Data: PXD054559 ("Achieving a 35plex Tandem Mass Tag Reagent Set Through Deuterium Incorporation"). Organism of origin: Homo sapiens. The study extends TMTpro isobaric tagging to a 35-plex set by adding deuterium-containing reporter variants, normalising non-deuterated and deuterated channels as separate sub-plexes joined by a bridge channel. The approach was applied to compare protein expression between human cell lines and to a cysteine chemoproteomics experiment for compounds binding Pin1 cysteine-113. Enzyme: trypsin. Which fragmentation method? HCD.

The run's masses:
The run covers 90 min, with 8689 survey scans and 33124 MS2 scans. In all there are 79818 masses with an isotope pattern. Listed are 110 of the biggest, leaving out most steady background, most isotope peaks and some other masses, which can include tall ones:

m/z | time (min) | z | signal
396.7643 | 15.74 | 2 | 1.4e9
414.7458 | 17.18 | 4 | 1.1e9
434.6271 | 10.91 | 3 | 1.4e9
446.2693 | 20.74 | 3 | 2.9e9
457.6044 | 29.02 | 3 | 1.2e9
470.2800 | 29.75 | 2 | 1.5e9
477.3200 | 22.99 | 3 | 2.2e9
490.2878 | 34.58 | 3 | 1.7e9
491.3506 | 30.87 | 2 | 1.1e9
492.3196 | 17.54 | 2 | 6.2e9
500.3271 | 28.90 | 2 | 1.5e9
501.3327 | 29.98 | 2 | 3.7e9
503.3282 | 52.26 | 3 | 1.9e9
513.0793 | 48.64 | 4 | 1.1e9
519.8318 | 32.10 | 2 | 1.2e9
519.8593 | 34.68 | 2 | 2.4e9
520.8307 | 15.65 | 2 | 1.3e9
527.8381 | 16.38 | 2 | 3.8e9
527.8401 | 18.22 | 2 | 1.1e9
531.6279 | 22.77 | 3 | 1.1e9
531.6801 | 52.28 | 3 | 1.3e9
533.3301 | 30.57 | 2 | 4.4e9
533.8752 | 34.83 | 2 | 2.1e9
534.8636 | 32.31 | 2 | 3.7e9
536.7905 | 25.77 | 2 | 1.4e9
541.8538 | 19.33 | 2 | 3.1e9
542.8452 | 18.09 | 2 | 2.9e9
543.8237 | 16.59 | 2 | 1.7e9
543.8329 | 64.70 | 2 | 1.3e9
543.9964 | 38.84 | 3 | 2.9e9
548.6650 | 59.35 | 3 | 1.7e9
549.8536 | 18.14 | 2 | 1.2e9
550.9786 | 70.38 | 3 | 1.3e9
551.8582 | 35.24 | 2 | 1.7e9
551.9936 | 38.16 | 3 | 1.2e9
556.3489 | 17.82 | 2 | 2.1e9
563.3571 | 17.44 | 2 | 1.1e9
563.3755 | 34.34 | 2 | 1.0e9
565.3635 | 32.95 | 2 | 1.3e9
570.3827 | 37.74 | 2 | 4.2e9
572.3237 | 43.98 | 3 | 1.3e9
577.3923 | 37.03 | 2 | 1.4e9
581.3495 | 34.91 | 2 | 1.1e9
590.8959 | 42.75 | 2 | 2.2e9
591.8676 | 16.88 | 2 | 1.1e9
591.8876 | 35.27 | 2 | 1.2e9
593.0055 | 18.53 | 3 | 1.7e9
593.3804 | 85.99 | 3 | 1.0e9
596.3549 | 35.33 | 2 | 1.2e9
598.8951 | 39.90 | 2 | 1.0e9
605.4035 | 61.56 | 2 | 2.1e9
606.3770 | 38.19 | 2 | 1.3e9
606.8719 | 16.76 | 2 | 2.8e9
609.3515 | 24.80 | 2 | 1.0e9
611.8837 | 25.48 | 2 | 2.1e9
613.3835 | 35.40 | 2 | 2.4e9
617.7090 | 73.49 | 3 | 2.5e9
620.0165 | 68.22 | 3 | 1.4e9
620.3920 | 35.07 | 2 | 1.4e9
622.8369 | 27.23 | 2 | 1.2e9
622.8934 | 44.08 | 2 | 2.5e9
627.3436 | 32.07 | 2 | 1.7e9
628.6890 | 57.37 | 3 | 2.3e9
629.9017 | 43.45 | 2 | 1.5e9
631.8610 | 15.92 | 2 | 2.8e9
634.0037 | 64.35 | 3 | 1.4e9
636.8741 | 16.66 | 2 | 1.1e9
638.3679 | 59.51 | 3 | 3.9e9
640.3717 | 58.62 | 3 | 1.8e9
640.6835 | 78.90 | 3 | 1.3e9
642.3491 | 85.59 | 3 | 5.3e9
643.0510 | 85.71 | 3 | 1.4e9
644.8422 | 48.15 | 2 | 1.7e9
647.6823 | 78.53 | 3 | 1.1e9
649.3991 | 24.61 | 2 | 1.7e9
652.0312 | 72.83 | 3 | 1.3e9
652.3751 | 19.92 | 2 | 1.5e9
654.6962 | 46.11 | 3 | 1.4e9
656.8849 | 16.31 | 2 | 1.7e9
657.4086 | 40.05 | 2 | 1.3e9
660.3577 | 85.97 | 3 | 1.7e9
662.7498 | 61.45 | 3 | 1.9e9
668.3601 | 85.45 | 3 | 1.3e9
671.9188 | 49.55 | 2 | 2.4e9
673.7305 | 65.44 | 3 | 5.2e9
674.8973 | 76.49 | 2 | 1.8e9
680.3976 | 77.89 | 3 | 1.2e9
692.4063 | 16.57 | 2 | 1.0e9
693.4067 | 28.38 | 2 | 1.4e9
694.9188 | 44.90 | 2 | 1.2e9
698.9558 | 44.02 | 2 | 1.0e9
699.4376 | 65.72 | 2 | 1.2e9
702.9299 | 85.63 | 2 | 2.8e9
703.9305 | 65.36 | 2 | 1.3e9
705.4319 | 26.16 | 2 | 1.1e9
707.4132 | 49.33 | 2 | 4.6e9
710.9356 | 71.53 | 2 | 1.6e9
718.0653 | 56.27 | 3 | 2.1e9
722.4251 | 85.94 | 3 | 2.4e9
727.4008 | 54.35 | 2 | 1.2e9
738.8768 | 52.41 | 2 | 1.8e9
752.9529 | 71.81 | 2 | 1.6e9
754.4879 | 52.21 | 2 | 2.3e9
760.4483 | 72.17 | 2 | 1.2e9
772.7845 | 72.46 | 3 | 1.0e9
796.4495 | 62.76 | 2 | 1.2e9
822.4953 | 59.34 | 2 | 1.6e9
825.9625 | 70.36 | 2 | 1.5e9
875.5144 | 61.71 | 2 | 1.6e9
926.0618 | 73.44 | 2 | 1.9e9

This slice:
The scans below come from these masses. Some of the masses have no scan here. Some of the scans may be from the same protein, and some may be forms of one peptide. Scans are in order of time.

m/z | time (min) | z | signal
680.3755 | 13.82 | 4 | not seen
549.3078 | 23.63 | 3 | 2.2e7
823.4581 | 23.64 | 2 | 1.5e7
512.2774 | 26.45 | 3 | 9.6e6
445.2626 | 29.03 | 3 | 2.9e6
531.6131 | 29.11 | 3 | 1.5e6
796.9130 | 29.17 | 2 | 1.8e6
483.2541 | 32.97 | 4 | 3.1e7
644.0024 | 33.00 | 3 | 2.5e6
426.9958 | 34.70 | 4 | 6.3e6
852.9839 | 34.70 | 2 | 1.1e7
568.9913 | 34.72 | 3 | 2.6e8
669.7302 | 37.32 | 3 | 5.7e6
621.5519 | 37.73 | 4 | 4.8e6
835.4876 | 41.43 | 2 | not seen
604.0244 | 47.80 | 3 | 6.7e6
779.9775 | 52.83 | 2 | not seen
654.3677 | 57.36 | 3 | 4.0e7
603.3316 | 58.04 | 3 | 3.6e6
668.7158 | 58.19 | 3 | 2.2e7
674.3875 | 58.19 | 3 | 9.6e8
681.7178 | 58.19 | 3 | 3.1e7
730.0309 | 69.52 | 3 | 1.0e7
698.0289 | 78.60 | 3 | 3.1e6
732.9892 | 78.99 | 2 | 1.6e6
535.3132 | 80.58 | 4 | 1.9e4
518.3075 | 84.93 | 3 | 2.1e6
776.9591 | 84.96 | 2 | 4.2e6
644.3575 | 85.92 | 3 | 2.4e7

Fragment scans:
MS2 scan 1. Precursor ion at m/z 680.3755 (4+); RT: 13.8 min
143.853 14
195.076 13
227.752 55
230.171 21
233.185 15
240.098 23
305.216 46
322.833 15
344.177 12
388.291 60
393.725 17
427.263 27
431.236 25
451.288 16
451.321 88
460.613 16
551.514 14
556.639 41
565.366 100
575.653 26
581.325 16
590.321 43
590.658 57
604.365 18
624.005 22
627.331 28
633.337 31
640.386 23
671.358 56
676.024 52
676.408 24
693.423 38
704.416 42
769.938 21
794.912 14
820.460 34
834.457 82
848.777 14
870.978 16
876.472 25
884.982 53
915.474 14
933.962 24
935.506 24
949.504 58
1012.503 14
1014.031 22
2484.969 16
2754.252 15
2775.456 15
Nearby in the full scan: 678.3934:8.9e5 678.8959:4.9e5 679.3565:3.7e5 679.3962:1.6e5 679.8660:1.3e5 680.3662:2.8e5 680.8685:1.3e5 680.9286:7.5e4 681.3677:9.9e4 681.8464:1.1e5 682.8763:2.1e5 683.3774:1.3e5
Peak assignments: y1 = 451.321 | y2 = 565.366 | y3 = 693.423 | b5 2+ = 640.386 | b5 3+ = 427.263 | b6 2+ = 704.416 | b7 2+ = 769.938 | b8 2+ = 834.457 | b8 3+ = 556.639 | b9 2+ = 884.982 | b9 3+ = 590.321 | b10 2+ = 949.504 | b10 3+ = 633.337 | b11 3+ = 676.024 | b9-NH3 2+ = 876.472 | cleaved tag = 305.216 | b9 3+ M+1 = 590.658
Sequences that fit:
1) [+304.2071]-RK[+304.2071]QEEQMETEQQNK[+304.2071] - high

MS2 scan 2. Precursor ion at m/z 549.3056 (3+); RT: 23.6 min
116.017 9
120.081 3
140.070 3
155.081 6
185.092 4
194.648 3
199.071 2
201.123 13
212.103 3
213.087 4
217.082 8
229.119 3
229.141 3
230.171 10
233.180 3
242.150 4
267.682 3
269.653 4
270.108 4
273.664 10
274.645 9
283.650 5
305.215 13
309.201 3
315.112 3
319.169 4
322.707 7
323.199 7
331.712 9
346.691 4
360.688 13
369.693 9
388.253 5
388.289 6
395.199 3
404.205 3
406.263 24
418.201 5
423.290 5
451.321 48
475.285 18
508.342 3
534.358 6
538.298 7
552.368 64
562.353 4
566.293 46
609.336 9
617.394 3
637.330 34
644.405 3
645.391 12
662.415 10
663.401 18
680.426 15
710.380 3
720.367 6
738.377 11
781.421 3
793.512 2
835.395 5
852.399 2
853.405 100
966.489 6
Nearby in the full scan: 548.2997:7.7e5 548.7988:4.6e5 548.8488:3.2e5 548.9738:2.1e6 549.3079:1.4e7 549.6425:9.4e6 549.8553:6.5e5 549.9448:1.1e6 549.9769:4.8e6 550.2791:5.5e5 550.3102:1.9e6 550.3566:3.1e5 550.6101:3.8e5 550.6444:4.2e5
Peak assignments: y1 = 451.321 | y2 = 552.368 | y3 = 680.426 | y4 = 793.512 | b1 = 406.263 | b2 = 566.293 | b3 = 637.330 | b4 = 738.377 | b5 = 853.405 | b6 = 966.489 | y2-H2O = 534.358 | y2-H2O 2+ = 267.682 | y3-H2O = 662.415 | y3-NH3 = 663.401 | y3-H2O 2+ = 331.712 | y4-H2O 2+ = 388.253 | b4-H2O = 720.367 | b5-H2O = 835.395 | a2 = 538.298 | a3 = 609.336 | a4 = 710.380 | internal-TD-H2O = 199.071 | internal-DL-CO = 201.123 | internal-TD = 217.082 | internal-DL = 229.119 | internal-LQ = 242.150 | cleaved tag = 305.215
Sequences that fit:
1) [+304.2071]-TC[+57.0215]ATDLQTK[+304.2071] - high

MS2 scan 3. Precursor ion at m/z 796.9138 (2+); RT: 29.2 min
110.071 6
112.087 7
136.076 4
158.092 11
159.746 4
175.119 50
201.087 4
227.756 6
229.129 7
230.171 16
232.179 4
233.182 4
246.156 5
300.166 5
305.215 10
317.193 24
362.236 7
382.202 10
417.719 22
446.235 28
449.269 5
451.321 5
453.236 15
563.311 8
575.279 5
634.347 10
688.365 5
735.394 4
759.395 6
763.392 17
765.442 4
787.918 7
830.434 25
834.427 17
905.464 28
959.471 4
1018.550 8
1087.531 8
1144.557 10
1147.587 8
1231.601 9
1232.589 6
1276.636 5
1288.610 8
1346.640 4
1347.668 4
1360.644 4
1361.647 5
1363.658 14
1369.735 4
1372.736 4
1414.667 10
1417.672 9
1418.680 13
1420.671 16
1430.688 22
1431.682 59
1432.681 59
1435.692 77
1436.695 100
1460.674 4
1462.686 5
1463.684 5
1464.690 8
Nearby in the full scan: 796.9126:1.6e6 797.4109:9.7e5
Peak assignments: y1 = 175.119 | y2 = 246.156 | y3 = 317.193 | y4 = 446.235 | y5 = 575.279 | y6 = 688.365 | y7 = 759.395 | y8 = 830.434 | y9 = 959.471 | y11 = 1087.531 | y12 = 1144.557 | y13 = 1231.601 | b1 = 362.236 | b2 = 449.269 | b4 = 563.311 | b5 = 634.347 | b6 = 763.392 | b7 = 834.427 | b8 = 905.464 | b9 = 1018.550 | b10 = 1147.587 | b11 = 1276.636 | b12 = 1347.668 | y1-NH3 = 158.092 | y2-NH3 = 229.129 | y3-NH3 = 300.166 | a6 = 735.394 | parent-H2O 2+ = 787.918 | R-NH3 immonium = 112.087 | cleaved tag = 305.215
Sequences that fit:
1) [+304.2071]-GSGGAEAALEEAAR - high

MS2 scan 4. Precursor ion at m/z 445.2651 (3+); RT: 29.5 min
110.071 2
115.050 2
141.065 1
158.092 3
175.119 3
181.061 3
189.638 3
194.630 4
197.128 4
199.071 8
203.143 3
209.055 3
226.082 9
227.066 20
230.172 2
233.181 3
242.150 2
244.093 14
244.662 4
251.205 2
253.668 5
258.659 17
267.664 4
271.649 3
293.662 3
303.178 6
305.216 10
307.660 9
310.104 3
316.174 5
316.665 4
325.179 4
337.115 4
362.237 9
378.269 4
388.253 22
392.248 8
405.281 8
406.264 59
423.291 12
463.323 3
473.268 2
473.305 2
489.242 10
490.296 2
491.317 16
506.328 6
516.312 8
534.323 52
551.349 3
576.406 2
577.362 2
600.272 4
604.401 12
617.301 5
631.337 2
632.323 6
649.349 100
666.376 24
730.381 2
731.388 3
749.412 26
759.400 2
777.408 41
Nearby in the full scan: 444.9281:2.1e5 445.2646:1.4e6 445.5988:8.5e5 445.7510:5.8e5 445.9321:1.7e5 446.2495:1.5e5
Peak assignments: y1 = 175.119 | y3 = 303.178 | y5 = 489.242 | y6 = 617.301 | y7 = 730.381 | b1 = 392.248 | b2 = 491.317 | b3 = 604.401 | y1-NH3 = 158.092 | y6-NH3 = 600.272 | b2-H2O = 473.305 | a2 = 463.323 | a3 = 576.406 | cleaved tag = 305.216
Sequences that fit:
1) [+304.2071]-SVLLQGEAGR - fairly high

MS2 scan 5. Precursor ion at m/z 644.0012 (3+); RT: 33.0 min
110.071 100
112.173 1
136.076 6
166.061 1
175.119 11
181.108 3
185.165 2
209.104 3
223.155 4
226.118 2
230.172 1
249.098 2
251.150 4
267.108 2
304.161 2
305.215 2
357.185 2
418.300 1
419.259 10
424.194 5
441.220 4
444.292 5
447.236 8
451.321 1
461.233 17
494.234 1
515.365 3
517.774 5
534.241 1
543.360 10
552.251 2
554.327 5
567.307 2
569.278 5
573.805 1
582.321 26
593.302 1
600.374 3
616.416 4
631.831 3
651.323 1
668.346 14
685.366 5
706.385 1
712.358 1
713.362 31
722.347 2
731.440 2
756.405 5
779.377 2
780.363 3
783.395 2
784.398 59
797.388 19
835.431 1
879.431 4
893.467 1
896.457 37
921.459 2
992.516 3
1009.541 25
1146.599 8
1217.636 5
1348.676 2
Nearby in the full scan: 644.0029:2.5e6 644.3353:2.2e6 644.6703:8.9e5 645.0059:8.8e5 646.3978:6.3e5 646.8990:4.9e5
Peak assignments: y1 = 175.119 | y2 = 304.161 | y3 = 441.220 | y4 = 569.278 | y5 = 668.346 | y6 = 797.388 | y7 = 896.457 | y8 = 1009.541 | y9 = 1146.599 | y9 2+ = 573.805 | y10 = 1217.636 | y11 = 1348.676 | b1 = 419.259 | b2 = 582.321 | b3 = 713.362 | b4 = 784.398 | b5 = 921.459 | b5 2+ = 461.233 | b6 2+ = 517.774 | b7 2+ = 567.307 | b8 2+ = 631.831 | y3-NH3 = 424.194 | y4-NH3 = 552.251 | y5-NH3 = 651.323 | y6-H2O = 779.377 | y6-NH3 = 780.363 | y7-NH3 = 879.431 | y8-NH3 = 992.516 | a2 = 554.327 | a3 = 685.366 | a4 = 756.405 | a5 = 893.467 | internal-AH-CO = 181.108 | internal-AH = 209.104 | internal-HL-CO = 223.155 | internal-HE-H2O = 249.098 | internal-HL = 251.150 | internal-HE = 267.108 | internal-EVQH = 494.234 | H immonium = 110.071 | Y immonium = 136.076 | cleaved tag = 305.215
Sequences that fit:
1) [+304.2071]-NYMAHLVEVQHER - high

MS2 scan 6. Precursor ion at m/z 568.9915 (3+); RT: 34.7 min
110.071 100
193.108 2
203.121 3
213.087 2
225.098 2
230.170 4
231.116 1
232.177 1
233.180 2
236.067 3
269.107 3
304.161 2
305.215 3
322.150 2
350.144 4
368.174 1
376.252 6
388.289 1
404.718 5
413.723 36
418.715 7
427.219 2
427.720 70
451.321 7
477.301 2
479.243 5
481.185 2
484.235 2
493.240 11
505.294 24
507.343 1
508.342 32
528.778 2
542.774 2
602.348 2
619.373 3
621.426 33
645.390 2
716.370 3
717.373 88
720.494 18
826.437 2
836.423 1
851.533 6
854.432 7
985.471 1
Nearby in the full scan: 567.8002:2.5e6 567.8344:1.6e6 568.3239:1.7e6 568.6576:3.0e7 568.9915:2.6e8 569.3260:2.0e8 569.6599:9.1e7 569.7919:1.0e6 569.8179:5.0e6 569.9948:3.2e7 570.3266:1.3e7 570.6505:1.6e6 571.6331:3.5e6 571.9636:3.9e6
Peak assignments: y1 = 451.321 | y2 = 508.342 | y3 = 621.426 | y4 = 720.494 | y5 = 851.533 | b1 = 376.252 | b2 = 505.294 | b3 = 602.348 | b4 = 717.373 | b5 = 854.432 | b5 2+ = 427.720 | b6 = 985.471 | b6 2+ = 493.240 | b7 2+ = 542.774 | b5-H2O = 836.423 | b5-H2O 2+ = 418.715 | b6-H2O 2+ = 484.235 | a2 = 477.301 | a5 = 826.437 | internal-MV-CO = 203.121 | internal-PD = 213.087 | internal-MV = 231.116 | internal-HM = 269.107 | internal-PDH = 350.144 | internal-HMV = 368.174 | internal-PDHM = 481.185 | H immonium = 110.071 | cleaved tag = 305.215
Sequences that fit:
1) [+304.2071]-AEPDHMVLGK[+304.2071] - high

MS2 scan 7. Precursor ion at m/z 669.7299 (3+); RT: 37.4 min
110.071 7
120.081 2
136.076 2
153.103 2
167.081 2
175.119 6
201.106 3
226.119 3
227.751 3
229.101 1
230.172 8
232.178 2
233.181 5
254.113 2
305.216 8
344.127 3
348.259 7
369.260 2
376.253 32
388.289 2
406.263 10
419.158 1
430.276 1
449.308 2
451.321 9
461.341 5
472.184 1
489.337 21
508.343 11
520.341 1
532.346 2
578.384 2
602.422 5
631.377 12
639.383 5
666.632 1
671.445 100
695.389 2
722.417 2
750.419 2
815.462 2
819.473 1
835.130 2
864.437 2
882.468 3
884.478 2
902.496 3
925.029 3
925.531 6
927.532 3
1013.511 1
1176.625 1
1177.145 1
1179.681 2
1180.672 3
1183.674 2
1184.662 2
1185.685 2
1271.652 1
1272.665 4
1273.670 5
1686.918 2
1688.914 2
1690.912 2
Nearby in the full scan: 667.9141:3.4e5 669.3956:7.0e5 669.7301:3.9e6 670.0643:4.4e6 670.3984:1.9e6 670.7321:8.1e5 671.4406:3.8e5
Peak assignments: -
Sequences that fit: no peptide assigned

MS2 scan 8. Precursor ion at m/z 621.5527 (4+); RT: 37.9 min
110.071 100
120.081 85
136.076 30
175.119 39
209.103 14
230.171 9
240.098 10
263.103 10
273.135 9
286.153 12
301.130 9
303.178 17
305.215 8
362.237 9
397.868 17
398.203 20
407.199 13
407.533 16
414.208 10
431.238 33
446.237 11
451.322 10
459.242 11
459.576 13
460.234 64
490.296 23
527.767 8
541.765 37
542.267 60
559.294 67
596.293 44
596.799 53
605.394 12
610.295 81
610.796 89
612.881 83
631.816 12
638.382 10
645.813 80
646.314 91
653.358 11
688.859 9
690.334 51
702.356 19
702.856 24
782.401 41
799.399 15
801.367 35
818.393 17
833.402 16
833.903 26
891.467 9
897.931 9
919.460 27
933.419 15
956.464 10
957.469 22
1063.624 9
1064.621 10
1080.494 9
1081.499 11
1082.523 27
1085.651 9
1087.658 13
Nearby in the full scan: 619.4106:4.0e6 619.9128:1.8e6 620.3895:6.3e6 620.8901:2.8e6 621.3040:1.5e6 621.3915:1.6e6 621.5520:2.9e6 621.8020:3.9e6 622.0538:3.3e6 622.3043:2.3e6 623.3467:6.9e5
Peak assignments: y1 = 175.119 | y2 = 303.178 | y3 = 431.238 | y4 = 559.294 | y5 = 690.334 | y6 = 818.393 | y7 = 933.419 | y8 = 1080.494 | b1 = 362.237 | b2 = 490.296 | b3 = 653.358 | b4 = 782.401 | b5 = 919.460 | b5 2+ = 460.234 | b6 = 1082.523 | b6 2+ = 541.765 | b7 2+ = 610.295 | b7 3+ = 407.199 | b8 2+ = 645.813 | b9 2+ = 702.356 | b11 2+ = 833.402 | y2-NH3 = 286.153 | y3-NH3 = 414.208 | y4-NH3 = 542.267 | y6-NH3 = 801.367 | a5 = 891.467 | internal-HA = 209.103 | internal-FD = 263.103 | internal-HY-CO = 273.135 | internal-HY = 301.130 | H immonium = 110.071 | F immonium = 120.081 | Y immonium = 136.076 | cleaved tag = 305.215 | b7 3+ M+1 = 407.533 | b7 2+ M+1 = 610.796 | b8 2+ M+1 = 646.314 | b9 2+ M+1 = 702.856 | b11 2+ M+1 = 833.903 | y8 M+1 = 1081.499
Sequences that fit:
1) [+304.2071]-GQYEHYHAIFDQMQQQR - high

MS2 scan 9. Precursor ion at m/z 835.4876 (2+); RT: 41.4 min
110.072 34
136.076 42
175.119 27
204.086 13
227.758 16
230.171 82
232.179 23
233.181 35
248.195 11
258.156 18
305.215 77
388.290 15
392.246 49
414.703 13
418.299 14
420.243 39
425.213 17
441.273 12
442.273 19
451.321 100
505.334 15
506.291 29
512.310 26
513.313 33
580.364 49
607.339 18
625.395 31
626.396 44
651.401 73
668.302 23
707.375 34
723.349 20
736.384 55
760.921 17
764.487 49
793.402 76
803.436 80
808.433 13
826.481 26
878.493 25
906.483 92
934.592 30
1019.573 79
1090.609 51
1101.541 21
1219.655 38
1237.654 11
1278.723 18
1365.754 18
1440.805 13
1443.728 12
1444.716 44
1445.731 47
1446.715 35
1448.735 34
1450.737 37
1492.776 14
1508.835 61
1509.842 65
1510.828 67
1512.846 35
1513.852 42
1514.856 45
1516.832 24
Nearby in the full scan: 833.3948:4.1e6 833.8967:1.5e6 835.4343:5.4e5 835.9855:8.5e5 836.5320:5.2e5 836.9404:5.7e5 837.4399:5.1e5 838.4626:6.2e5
Peak assignments: y1 = 451.321 | y2 = 580.364 | y3 = 651.401 | y4 = 764.487 | y6 = 934.592 | y10 = 1278.723 | b1 = 392.246 | b3 = 506.291 | b4 = 607.339 | b5 = 736.384 | b6 = 793.402 | b7 = 906.483 | b8 = 1019.573 | b9 = 1090.609 | b10 = 1219.655 | a7 = 878.493 | parent-H2O 2+ = 826.481 | cleaved tag = 305.215
Sequences that fit:
1) [+304.2071]-SGGTEGLLAEK[+304.2071] - high

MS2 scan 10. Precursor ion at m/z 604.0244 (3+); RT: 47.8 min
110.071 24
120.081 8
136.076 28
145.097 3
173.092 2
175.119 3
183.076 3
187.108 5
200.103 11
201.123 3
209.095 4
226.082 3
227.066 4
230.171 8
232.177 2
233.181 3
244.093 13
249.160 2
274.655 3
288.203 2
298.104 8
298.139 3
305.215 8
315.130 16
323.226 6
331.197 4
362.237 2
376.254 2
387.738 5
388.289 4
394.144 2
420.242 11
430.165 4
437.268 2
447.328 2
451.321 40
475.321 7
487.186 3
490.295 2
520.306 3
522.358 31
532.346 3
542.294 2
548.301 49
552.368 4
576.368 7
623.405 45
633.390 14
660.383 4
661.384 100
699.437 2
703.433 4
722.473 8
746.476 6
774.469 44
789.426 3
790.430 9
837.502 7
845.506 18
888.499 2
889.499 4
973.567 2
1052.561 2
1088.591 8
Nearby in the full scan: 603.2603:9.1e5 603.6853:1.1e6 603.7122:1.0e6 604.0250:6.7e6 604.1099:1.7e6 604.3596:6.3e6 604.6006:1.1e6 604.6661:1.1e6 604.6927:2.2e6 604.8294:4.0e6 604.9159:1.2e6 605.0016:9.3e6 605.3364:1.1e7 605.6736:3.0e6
Peak assignments: y1 = 451.321 | y2 = 522.358 | y3 = 623.405 | y4 = 722.473 | y5 = 837.502 | b1 = 420.242 | b2 = 548.301 | b3 = 661.384 | b4 = 774.469 | b5 = 845.506 | b6 = 973.567 | b7 = 1088.591 | a2 = 520.306 | a3 = 633.390 | a4 = 746.476 | internal-TA-CO = 145.097 | internal-TA = 173.092 | internal-AQ = 200.103 | internal-VT = 201.123 | internal-QD = 244.093 | internal-AQD = 315.130 | cleaved tag = 305.215
Sequences that fit:
1) [+304.2071]-DQLIAQDVTAK[+304.2071] - high

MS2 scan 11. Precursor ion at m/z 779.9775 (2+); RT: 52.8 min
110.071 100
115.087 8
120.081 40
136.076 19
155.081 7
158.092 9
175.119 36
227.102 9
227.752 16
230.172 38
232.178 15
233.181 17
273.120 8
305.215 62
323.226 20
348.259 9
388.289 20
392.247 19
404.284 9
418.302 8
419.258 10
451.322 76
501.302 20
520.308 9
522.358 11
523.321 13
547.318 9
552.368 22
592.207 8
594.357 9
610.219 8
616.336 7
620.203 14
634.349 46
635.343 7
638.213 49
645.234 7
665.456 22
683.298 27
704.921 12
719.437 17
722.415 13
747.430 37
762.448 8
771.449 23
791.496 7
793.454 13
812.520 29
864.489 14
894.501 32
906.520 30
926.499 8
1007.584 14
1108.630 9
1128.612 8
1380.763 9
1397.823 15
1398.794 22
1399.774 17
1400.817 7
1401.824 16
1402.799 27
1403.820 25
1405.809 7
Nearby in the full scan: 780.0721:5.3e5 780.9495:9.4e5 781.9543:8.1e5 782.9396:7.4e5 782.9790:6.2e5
Peak assignments: y1 = 451.322 | y2 = 552.368 | y3 = 665.456 | y4 = 812.520 | b1 = 392.247 | b2 = 520.308 | b3 = 634.349 | b4 = 747.430 | b5 = 894.501 | b6 = 1007.584 | b7 = 1108.630 | b3-H2O = 616.336 | a4 = 719.437 | F immonium = 120.081 | cleaved tag = 305.215
Sequences that fit:
1) [+304.2071]-SQNIFLTK[+304.2071] - high

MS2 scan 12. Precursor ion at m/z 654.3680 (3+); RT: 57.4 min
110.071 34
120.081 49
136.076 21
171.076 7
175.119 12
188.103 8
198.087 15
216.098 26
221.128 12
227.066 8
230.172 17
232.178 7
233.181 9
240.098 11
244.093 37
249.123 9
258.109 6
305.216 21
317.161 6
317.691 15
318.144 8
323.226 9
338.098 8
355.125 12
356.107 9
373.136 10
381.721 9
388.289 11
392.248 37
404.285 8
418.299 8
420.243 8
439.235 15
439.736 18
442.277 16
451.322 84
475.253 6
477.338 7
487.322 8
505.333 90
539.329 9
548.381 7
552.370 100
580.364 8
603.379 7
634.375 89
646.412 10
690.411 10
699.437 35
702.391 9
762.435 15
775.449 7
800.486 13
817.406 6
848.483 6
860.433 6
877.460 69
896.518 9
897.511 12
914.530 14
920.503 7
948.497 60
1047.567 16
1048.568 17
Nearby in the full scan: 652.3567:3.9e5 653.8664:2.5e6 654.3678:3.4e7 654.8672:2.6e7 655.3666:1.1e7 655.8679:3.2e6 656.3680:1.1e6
Peak assignments: y1 = 451.322 | y2 = 552.370 | y3 = 699.437 | y4 = 800.486 | y5 = 914.530 | b1 = 392.248 | b2 = 505.333 | b3 = 634.375 | b4 = 762.435 | b5 = 877.460 | b6 = 948.497 | b7 = 1047.567 | y5-H2O = 896.518 | y5-NH3 = 897.511 | b2-H2O = 487.322 | b5-NH3 = 860.433 | a2 = 477.338 | a6 = 920.503 | internal-NT-CO = 188.103 | internal-NT-H2O = 198.087 | internal-NT = 216.098 | internal-TF-CO = 221.128 | internal-EQ-H2O = 240.098 | internal-QD = 244.093 | internal-TF = 249.123 | internal-EQ = 258.109 | internal-EQD-H2O = 355.125 | internal-EQD = 373.136 | F immonium = 120.081 | cleaved tag = 305.216 | b7 M+1 = 1048.568
Sequences that fit:
1) [+304.2071]-SIEQDAVNTFTK[+304.2071] - high

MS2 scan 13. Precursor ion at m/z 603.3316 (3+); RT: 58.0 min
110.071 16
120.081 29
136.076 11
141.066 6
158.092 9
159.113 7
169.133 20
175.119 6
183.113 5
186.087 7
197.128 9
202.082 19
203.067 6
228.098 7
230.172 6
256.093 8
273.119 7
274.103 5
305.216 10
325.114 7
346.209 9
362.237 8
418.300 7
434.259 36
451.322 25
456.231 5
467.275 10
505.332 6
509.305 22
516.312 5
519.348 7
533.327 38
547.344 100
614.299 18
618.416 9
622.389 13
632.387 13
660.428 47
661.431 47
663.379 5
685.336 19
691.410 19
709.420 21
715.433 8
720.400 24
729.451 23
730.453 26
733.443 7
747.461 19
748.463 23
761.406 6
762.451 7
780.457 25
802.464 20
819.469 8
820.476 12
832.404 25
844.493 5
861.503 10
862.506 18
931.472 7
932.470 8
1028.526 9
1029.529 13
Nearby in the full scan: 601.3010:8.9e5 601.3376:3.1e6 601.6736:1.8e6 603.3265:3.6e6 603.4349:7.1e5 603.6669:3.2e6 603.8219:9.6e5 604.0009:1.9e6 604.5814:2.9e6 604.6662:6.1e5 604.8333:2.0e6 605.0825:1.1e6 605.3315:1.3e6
Peak assignments: y1 = 175.119 | y4 = 456.231 | y6 = 614.299 | y7 = 685.336 | y8 = 832.404 | y9 = 931.472 | y10 = 1028.526 | b1 = 362.237 | b2 = 509.305 | b3 = 622.389 | b4 = 709.420 | b5 = 780.457 | y1-NH3 = 158.092 | b4-H2O = 691.410 | b5-H2O = 762.451 | H immonium = 110.071 | F immonium = 120.081 | cleaved tag = 305.216 | y9 M+1 = 932.470
Sequences that fit:
1) [+304.2071]-GFLSAPVFAGTHSGR - high
Another precursor seems to contribute: [+304.2071]-GPGFGVQAGL (2+), giving b3 = 516.312 | b4 = 663.379 | b5 = 720.400 | b6 = 819.469

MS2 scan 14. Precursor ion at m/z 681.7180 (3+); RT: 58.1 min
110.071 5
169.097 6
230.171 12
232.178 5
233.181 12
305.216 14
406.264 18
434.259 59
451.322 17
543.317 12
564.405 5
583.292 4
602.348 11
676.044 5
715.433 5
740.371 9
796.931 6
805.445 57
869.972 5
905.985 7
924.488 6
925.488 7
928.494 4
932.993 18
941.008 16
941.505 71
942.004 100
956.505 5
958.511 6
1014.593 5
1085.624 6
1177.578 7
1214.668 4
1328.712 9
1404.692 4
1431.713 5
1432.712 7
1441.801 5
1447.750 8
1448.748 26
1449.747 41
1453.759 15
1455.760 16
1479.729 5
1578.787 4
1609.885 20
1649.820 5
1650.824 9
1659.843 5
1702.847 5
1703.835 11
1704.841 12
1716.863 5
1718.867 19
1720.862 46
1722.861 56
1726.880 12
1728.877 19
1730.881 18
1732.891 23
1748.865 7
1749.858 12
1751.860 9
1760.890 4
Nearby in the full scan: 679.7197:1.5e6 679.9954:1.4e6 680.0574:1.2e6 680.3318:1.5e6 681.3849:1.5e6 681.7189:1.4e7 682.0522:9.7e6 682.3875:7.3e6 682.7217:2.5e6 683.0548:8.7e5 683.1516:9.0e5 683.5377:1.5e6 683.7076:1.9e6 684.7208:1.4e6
Peak assignments: -
Sequences that fit: unassigned

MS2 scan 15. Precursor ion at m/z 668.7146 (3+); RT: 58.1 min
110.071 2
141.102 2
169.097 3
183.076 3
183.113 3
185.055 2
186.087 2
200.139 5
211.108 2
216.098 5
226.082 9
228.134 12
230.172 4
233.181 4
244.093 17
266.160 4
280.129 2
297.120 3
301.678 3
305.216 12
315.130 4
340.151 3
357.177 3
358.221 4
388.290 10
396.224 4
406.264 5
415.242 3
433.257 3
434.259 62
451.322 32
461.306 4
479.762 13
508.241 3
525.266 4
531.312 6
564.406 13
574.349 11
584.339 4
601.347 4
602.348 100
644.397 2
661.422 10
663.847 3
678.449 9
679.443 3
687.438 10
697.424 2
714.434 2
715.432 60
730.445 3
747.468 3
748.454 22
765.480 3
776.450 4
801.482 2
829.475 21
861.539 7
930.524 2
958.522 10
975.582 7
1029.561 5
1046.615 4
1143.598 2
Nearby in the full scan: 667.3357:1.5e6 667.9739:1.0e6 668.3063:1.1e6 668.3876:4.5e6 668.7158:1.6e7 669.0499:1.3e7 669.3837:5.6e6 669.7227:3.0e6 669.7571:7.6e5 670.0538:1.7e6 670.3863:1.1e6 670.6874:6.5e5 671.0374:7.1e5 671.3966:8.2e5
Peak assignments: y1 = 451.322 | y2 = 564.406 | y3 = 661.422 | y4 = 748.454 | y5 = 861.539 | y6 = 975.582 | y7 = 1046.615 | b1 = 434.259 | b2 = 531.312 | b3 = 602.348 | b4 = 715.432 | b5 = 829.475 | b6 = 958.522 | b7 = 1029.561 | b8 = 1143.598 | y3-NH3 = 644.397 | y4-H2O = 730.445 | b3-H2O = 584.339 | b4-H2O = 697.424 | a1 = 406.264 | a3 = 574.349 | a4 = 687.438 | a5 = 801.482 | a6 = 930.524 | internal-PA-CO = 141.102 | internal-PA = 169.097 | internal-N[-17.0265]L-CO = 183.113 | internal-SN[-17.0265] = 185.055 | internal-AN = 186.087 | internal-LN-CO = 200.139 | internal-N[-17.0265]L = 211.108 | internal-NE-CO = 216.098 | internal-NE-H2O = 226.082 | internal-LN = 228.134 | internal-NE = 244.093 | internal-NEA-H2O = 297.120 | internal-NEA = 315.130 | internal-LNE = 357.177 | internal-PALN = 396.224 | internal-PALNE = 525.266 | cleaved tag = 305.216
Sequences that fit:
1) [+304.2071]-EPALNEANLSN[-17.0265]LK[+304.2071] - medium

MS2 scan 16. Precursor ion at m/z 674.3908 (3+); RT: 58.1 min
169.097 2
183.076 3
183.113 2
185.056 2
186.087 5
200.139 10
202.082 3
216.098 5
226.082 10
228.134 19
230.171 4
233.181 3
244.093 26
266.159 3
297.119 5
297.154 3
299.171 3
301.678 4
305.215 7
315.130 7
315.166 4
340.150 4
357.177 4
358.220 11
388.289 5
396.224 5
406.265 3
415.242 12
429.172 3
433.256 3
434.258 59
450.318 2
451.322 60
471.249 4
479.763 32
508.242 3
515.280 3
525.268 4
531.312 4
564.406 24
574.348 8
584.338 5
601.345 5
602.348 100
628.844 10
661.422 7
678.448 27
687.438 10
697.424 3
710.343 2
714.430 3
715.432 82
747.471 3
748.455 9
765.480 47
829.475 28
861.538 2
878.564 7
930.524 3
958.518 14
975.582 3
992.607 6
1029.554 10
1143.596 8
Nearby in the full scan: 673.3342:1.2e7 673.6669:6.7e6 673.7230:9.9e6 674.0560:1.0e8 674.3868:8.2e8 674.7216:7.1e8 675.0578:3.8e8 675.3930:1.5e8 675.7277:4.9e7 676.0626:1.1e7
Peak assignments: y1 = 451.322 | y2 = 564.406 | y3 = 678.448 | y4 = 765.480 | y5 = 878.564 | y6 = 992.607 | b1 = 434.258 | b2 = 531.312 | b3 = 602.348 | b4 = 715.432 | b5 = 829.475 | b6 = 958.518 | b7 = 1029.554 | b8 = 1143.596 | y3-NH3 = 661.422 | y4-H2O = 747.471 | y4-NH3 = 748.455 | y5-NH3 = 861.538 | y6-NH3 = 975.582 | b3-H2O = 584.338 | b4-H2O = 697.424 | a1 = 406.265 | a3 = 574.348 | a4 = 687.438 | a6 = 930.524 | internal-PA = 169.097 | internal-AN = 186.087 | internal-LN-CO = 200.139 | internal-SN = 202.082 | internal-NE-CO = 216.098 | internal-NE-H2O = 226.082 | internal-LN = 228.134 | internal-NE = 244.093 | internal-NEA-H2O = 297.119 | internal-NLS-H2O = 297.154 | internal-ALN = 299.171 | internal-NEA = 315.130 | internal-NLS = 315.166 | internal-LNE = 357.177 | internal-PALN = 396.224 | internal-NEAN = 429.172 | internal-PALNE = 525.268 | cleaved tag = 305.215
Sequences that fit:
1) [+304.2071]-EPALNEANLSNLK[+304.2071] - high

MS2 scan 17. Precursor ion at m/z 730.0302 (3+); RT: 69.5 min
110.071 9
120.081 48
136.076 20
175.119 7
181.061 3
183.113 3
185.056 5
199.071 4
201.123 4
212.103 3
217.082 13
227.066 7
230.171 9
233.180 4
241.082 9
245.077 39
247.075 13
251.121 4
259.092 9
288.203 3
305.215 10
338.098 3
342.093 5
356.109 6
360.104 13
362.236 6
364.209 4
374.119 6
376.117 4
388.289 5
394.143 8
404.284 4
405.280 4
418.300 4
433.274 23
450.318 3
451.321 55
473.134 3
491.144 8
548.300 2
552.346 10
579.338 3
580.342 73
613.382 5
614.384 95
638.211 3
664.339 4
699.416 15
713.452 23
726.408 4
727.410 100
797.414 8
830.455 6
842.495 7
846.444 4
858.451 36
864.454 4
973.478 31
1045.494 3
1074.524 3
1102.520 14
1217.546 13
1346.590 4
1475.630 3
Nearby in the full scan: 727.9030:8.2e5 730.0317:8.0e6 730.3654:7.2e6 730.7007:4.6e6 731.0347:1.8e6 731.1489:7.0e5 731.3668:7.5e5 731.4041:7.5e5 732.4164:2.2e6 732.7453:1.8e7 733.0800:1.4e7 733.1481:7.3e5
Peak assignments: y1 = 451.321 | y2 = 614.384 | y3 = 713.452 | y4 = 842.495 | b1 = 362.236 | b2 = 433.274 | b3 = 580.342 | b4 = 727.410 | b5 = 858.451 | b6 = 973.478 | b7 = 1102.520 | b8 = 1217.546 | b9 = 1346.590 | b10 = 1475.630 | a2 = 405.280 | a3 = 552.346 | a4 = 699.416 | a5 = 830.455 | a7 = 1074.524 | internal-DE-CO = 217.082 | internal-DE-H2O = 227.066 | internal-EE-H2O = 241.082 | internal-DE = 245.077 | internal-MD = 247.075 | internal-EE = 259.092 | internal-DED-H2O = 342.093 | internal-EDE-H2O = 356.109 | internal-DED = 360.104 | internal-EDE = 374.119 | internal-MDE = 376.117 | internal-FMD = 394.143 | internal-MDED = 491.144 | F immonium = 120.081 | Y immonium = 136.076 | cleaved tag = 305.215
Sequences that fit:
1) [+304.2071]-GAFFMDEDEEVYK[+304.2071] - high

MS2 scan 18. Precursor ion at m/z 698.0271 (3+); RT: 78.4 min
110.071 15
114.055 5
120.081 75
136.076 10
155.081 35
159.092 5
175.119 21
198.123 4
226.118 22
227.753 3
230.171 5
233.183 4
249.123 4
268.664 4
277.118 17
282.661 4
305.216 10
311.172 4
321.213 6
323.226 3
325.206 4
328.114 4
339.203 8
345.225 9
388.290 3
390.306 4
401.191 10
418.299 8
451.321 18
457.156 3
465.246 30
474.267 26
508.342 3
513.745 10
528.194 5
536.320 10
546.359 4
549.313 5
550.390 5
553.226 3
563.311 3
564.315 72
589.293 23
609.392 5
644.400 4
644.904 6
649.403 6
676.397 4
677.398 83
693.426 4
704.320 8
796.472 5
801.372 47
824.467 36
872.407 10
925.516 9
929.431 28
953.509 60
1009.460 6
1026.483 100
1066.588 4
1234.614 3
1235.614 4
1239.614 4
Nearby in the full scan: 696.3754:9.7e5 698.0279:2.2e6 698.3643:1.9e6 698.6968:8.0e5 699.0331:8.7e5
Peak assignments: y1 = 175.119 | y3 = 345.225 | y4 = 474.267 | y5 = 589.293 | y6 = 704.320 | y7 = 801.372 | y7 2+ = 401.191 | y8 = 872.407 | y9 = 929.431 | y10 = 1026.483 | y10 2+ = 513.745 | b1 = 465.246 | b2 = 564.315 | b3 = 677.398 | b4 = 824.467 | b5 = 953.509 | b6 = 1066.588 | y10-NH3 = 1009.460 | a2 = 536.320 | a3 = 649.403 | a4 = 796.472 | a5 = 925.516 | internal-PG = 155.081 | internal-PGA = 226.118 | internal-FE-CO = 249.123 | internal-FE = 277.118 | internal-PDD = 328.114 | internal-IPGA = 339.203 | internal-PDDE = 457.156 | internal-PDDEA = 528.194 | internal-PGAPDD = 553.226 | F immonium = 120.081 | cleaved tag = 305.216
Sequences that fit:
1) [+304.2071]-C[+57.0215]VIFEIPGAPDDEAVR - high

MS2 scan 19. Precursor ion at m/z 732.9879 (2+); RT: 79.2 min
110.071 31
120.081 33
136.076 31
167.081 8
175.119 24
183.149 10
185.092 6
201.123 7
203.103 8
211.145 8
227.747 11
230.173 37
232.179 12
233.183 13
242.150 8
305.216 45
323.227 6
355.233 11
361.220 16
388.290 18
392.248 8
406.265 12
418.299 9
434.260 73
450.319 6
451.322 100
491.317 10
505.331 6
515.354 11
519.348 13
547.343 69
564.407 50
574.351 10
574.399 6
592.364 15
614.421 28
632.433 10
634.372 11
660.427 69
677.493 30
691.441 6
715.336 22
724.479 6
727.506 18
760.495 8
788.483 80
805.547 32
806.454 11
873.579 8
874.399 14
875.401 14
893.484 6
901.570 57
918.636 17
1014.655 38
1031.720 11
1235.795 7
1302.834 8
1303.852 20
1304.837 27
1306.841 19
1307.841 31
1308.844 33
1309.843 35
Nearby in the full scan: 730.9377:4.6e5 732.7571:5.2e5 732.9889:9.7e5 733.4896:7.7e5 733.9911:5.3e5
Peak assignments: y1 = 451.322 | y2 = 564.407 | y3 = 677.493 | y4 = 805.547 | y5 = 918.636 | y6 = 1031.720 | b1 = 434.260 | b2 = 547.343 | b3 = 660.427 | b4 = 788.483 | b5 = 901.570 | b6 = 1014.655 | a1 = 406.265 | a2 = 519.348 | a3 = 632.433 | a4 = 760.495 | a5 = 873.579 | parent-NH3 2+ = 724.479 | internal-LQ = 242.150 | internal-ILQ = 355.233 | cleaved tag = 305.216
Sequences that fit:
1) [+304.2071]-EILQIIK[+304.2071] - very low
2) [+304.2071]-ELIQLIK[+304.2071] - very low
3) [+304.2071]-EILQLLK[+304.2071] - very low
4) [+304.2071]-EIIQLLK[+304.2071] - very low

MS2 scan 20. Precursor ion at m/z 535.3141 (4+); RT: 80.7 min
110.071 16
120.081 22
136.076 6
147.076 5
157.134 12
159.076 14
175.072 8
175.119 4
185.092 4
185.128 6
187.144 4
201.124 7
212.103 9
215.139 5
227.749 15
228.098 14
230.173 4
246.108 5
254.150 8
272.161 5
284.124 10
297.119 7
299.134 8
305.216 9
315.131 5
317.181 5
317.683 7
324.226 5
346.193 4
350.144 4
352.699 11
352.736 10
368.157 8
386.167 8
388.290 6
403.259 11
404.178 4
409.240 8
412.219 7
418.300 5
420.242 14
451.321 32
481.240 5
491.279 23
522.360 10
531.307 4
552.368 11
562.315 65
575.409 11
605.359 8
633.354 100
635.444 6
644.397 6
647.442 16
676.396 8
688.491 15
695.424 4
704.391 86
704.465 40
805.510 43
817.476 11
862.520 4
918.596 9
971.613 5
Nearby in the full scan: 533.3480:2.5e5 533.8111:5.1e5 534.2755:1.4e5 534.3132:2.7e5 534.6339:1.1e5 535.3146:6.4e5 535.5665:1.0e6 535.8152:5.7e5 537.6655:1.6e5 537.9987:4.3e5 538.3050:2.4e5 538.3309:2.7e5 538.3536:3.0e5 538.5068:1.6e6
Peak assignments: y1 = 451.321 | y3 = 647.442 | y3 2+ = 324.226 | y4 = 704.465 | y4 2+ = 352.736 | y5 = 805.510 | y5 2+ = 403.259 | y6 = 918.596 | b1 = 420.242 | b2 = 491.279 | b3 = 562.315 | b4 = 633.354 | b5 = 704.391 | b6 = 817.476 | a4 = 605.359 | a5 = 676.396 | internal-SS-CO = 147.076 | internal-AL-CO = 157.134 | internal-SA = 159.076 | internal-SS = 175.072 | internal-AL = 185.128 | internal-LT-CO = 187.144 | internal-LS = 201.124 | internal-LT = 215.139 | internal-SSA-H2O = 228.098 | internal-SSA = 246.108 | internal-GLT[-18.0106] = 254.150 | internal-ALS = 272.161 | cleaved tag = 305.216
Sequences that fit:
1) [+304.2071]-DAAAALSSASALTGLT[-18.0106]K[+304.2071] - medium

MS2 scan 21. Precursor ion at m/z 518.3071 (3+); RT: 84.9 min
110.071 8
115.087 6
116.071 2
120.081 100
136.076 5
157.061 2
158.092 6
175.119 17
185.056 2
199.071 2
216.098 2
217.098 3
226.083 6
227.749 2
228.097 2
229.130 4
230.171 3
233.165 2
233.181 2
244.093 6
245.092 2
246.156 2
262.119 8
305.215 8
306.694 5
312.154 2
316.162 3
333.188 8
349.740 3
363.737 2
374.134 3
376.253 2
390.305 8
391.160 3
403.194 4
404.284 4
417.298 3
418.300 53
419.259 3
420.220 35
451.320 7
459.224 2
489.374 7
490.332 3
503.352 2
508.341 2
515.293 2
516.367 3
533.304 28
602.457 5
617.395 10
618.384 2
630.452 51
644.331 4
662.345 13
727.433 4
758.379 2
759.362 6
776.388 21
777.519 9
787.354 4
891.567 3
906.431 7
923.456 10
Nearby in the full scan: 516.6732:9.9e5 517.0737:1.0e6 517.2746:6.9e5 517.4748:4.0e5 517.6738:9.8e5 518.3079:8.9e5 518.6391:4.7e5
Peak assignments: y1 = 175.119 | y2 = 246.156 | y3 = 333.188 | y4 = 420.220 | y5 = 533.304 | y6 = 662.345 | y7 = 776.388 | y8 = 923.456 | b1 = 418.300 | b3 = 630.452 | b4 = 777.519 | b5 = 891.567 | y1-NH3 = 158.092 | y2-NH3 = 229.130 | y3-NH3 = 316.162 | y4-NH3 = 403.194 | y5-H2O = 515.293 | y6-H2O = 644.331 | y7-H2O = 758.379 | y7-NH3 = 759.362 | y8-NH3 = 906.431 | a1 = 390.305 | a2 = 489.374 | a3 = 602.457 | internal-NE-CO = 216.098 | internal-NE-H2O = 226.083 | internal-NE = 244.093 | internal-FN = 262.119 | internal-FNE = 391.160 | F immonium = 120.081 | cleaved tag = 305.215
Sequences that fit:
1) [+304.2071]-LVIFNELSSAR - high

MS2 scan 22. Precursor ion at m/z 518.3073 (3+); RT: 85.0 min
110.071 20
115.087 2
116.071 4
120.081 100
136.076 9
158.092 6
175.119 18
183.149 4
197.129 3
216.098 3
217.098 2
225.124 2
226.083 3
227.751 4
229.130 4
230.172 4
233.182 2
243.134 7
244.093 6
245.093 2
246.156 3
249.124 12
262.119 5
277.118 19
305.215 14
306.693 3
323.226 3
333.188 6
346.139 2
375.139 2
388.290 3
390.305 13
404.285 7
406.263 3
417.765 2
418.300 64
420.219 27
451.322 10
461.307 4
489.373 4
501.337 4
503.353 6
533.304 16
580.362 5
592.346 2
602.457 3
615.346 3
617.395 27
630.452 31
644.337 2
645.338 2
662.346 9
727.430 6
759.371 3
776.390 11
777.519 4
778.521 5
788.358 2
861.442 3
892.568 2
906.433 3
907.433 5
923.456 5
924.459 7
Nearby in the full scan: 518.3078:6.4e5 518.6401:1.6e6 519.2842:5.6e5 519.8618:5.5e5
Same precursor as scan 21 and at about the same time. Shared peaks include scan 21's y1, y2, y3, y4, y5, y6, y7 and y8.
Peak assignments: y1 = 175.119 | y2 = 246.156 | y3 = 333.188 | y4 = 420.219 | y5 = 533.304 | y6 = 662.346 | y7 = 776.390 | y8 = 923.456 | b1 = 418.300 | b3 = 630.452 | b4 = 777.519 | y1-NH3 = 158.092 | y2-NH3 = 229.130 | y6-H2O = 644.337 | y8-NH3 = 906.433 | a1 = 390.305 | a2 = 489.373 | a3 = 602.457 | internal-NE-CO = 216.098 | internal-EL-H2O = 225.124 | internal-NE-H2O = 226.083 | internal-EL = 243.134 | internal-NE = 244.093 | internal-FN = 262.119 | F immonium = 120.081 | cleaved tag = 305.215
Sequences that fit:
1) [+304.2071]-LVIFNELSSAR - high

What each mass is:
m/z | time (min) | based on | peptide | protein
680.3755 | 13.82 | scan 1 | [+304.2071]-RK[+304.2071]QEEQMETEQQNK[+304.2071] | PSIP1
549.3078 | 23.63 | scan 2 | [+304.2071]-TC[+57.0215]ATDLQTK[+304.2071] | BPNT1
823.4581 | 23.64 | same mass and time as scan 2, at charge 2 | [+304.2071]-TC[+57.0215]ATDLQTK[+304.2071] | BPNT1
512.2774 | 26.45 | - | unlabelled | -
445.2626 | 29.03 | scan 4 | [+304.2071]-SVLLQGEAGR | INTS1
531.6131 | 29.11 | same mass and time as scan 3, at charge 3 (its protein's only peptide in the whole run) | [+304.2071]-GSGGAEAALEEAAR | MBLAC1 (rests on one peptide)
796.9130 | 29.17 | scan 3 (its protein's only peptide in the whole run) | [+304.2071]-GSGGAEAALEEAAR | MBLAC1 (rests on one peptide)
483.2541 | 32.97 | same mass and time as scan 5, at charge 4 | [+304.2071]-NYMAHLVEVQHER | INTS1
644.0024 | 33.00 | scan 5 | [+304.2071]-NYMAHLVEVQHER | INTS1
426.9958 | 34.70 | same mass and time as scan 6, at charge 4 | [+304.2071]-AEPDHMVLGK[+304.2071] | IARS1
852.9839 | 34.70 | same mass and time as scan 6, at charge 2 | [+304.2071]-AEPDHMVLGK[+304.2071] | IARS1
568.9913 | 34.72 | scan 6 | [+304.2071]-AEPDHMVLGK[+304.2071] | IARS1
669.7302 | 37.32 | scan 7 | unlabelled | -
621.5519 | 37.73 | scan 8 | [+304.2071]-GQYEHYHAIFDQMQQQR | NEK1
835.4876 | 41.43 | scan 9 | [+304.2071]-SGGTEGLLAEK[+304.2071] | SRP68
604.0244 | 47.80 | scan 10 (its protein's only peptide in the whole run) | [+304.2071]-DQLIAQDVTAK[+304.2071] | CCDC186 (rests on one peptide)
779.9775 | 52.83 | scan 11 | [+304.2071]-SQNIFLTK[+304.2071] | NEK1
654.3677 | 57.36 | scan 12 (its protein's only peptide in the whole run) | [+304.2071]-SIEQDAVNTFTK[+304.2071] | AKAP10 (rests on one peptide)
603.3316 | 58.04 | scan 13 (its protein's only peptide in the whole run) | [+304.2071]-GFLSAPVFAGTHSGR | HOXD13 (rests on one peptide)
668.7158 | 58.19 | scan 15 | [+304.2071]-EPALNEANLSN[-17.0265]LK[+304.2071] (uncertain) | PSME1, if the peptide is right
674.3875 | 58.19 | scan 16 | [+304.2071]-EPALNEANLSNLK[+304.2071] | PSME1
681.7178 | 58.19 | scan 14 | unlabelled | -
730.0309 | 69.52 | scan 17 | [+304.2071]-GAFFMDEDEEVYK[+304.2071] | MFAP1
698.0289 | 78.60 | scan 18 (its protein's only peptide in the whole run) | [+304.2071]-C[+57.0215]VIFEIPGAPDDEAVR | RBM17 (rests on one peptide)
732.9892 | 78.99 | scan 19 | [+304.2071]-EILQIIK[+304.2071] (I or L uncertain) | SRP68 (or a close relative)
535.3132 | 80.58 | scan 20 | [+304.2071]-DAAAALSSASALTGLT[-18.0106]K[+304.2071] (uncertain) | INTS1, if the peptide is right
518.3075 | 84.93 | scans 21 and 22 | [+304.2071]-LVIFNELSSAR | INTS1
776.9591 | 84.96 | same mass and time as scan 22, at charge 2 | [+304.2071]-LVIFNELSSAR | INTS1
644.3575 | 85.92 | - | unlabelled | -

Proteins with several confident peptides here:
- Scans 4, 5, 21 and 22: 3 peptides of Integrator complex subunit 1 (INTS1, Q8N201). These scans cover residues 265-274, 444-454 and 1284-1296 of its 2190 residues. Scan 20 may belong here too.
- Scans 8 and 11: 2 peptides of Serine/threonine-protein kinase Nek1 (NEK1, Q96PY6). These scans cover residues 131-138 and 441-457 of its 1258 residues.
- Scans 9 and 19: 2 peptides of Signal recognition particle subunit SRP68 (SRP68, Q9UHB9). These scans cover residues 61-67 and 267-277 of its 627 residues. 1 of the peptides could also come from a close relative.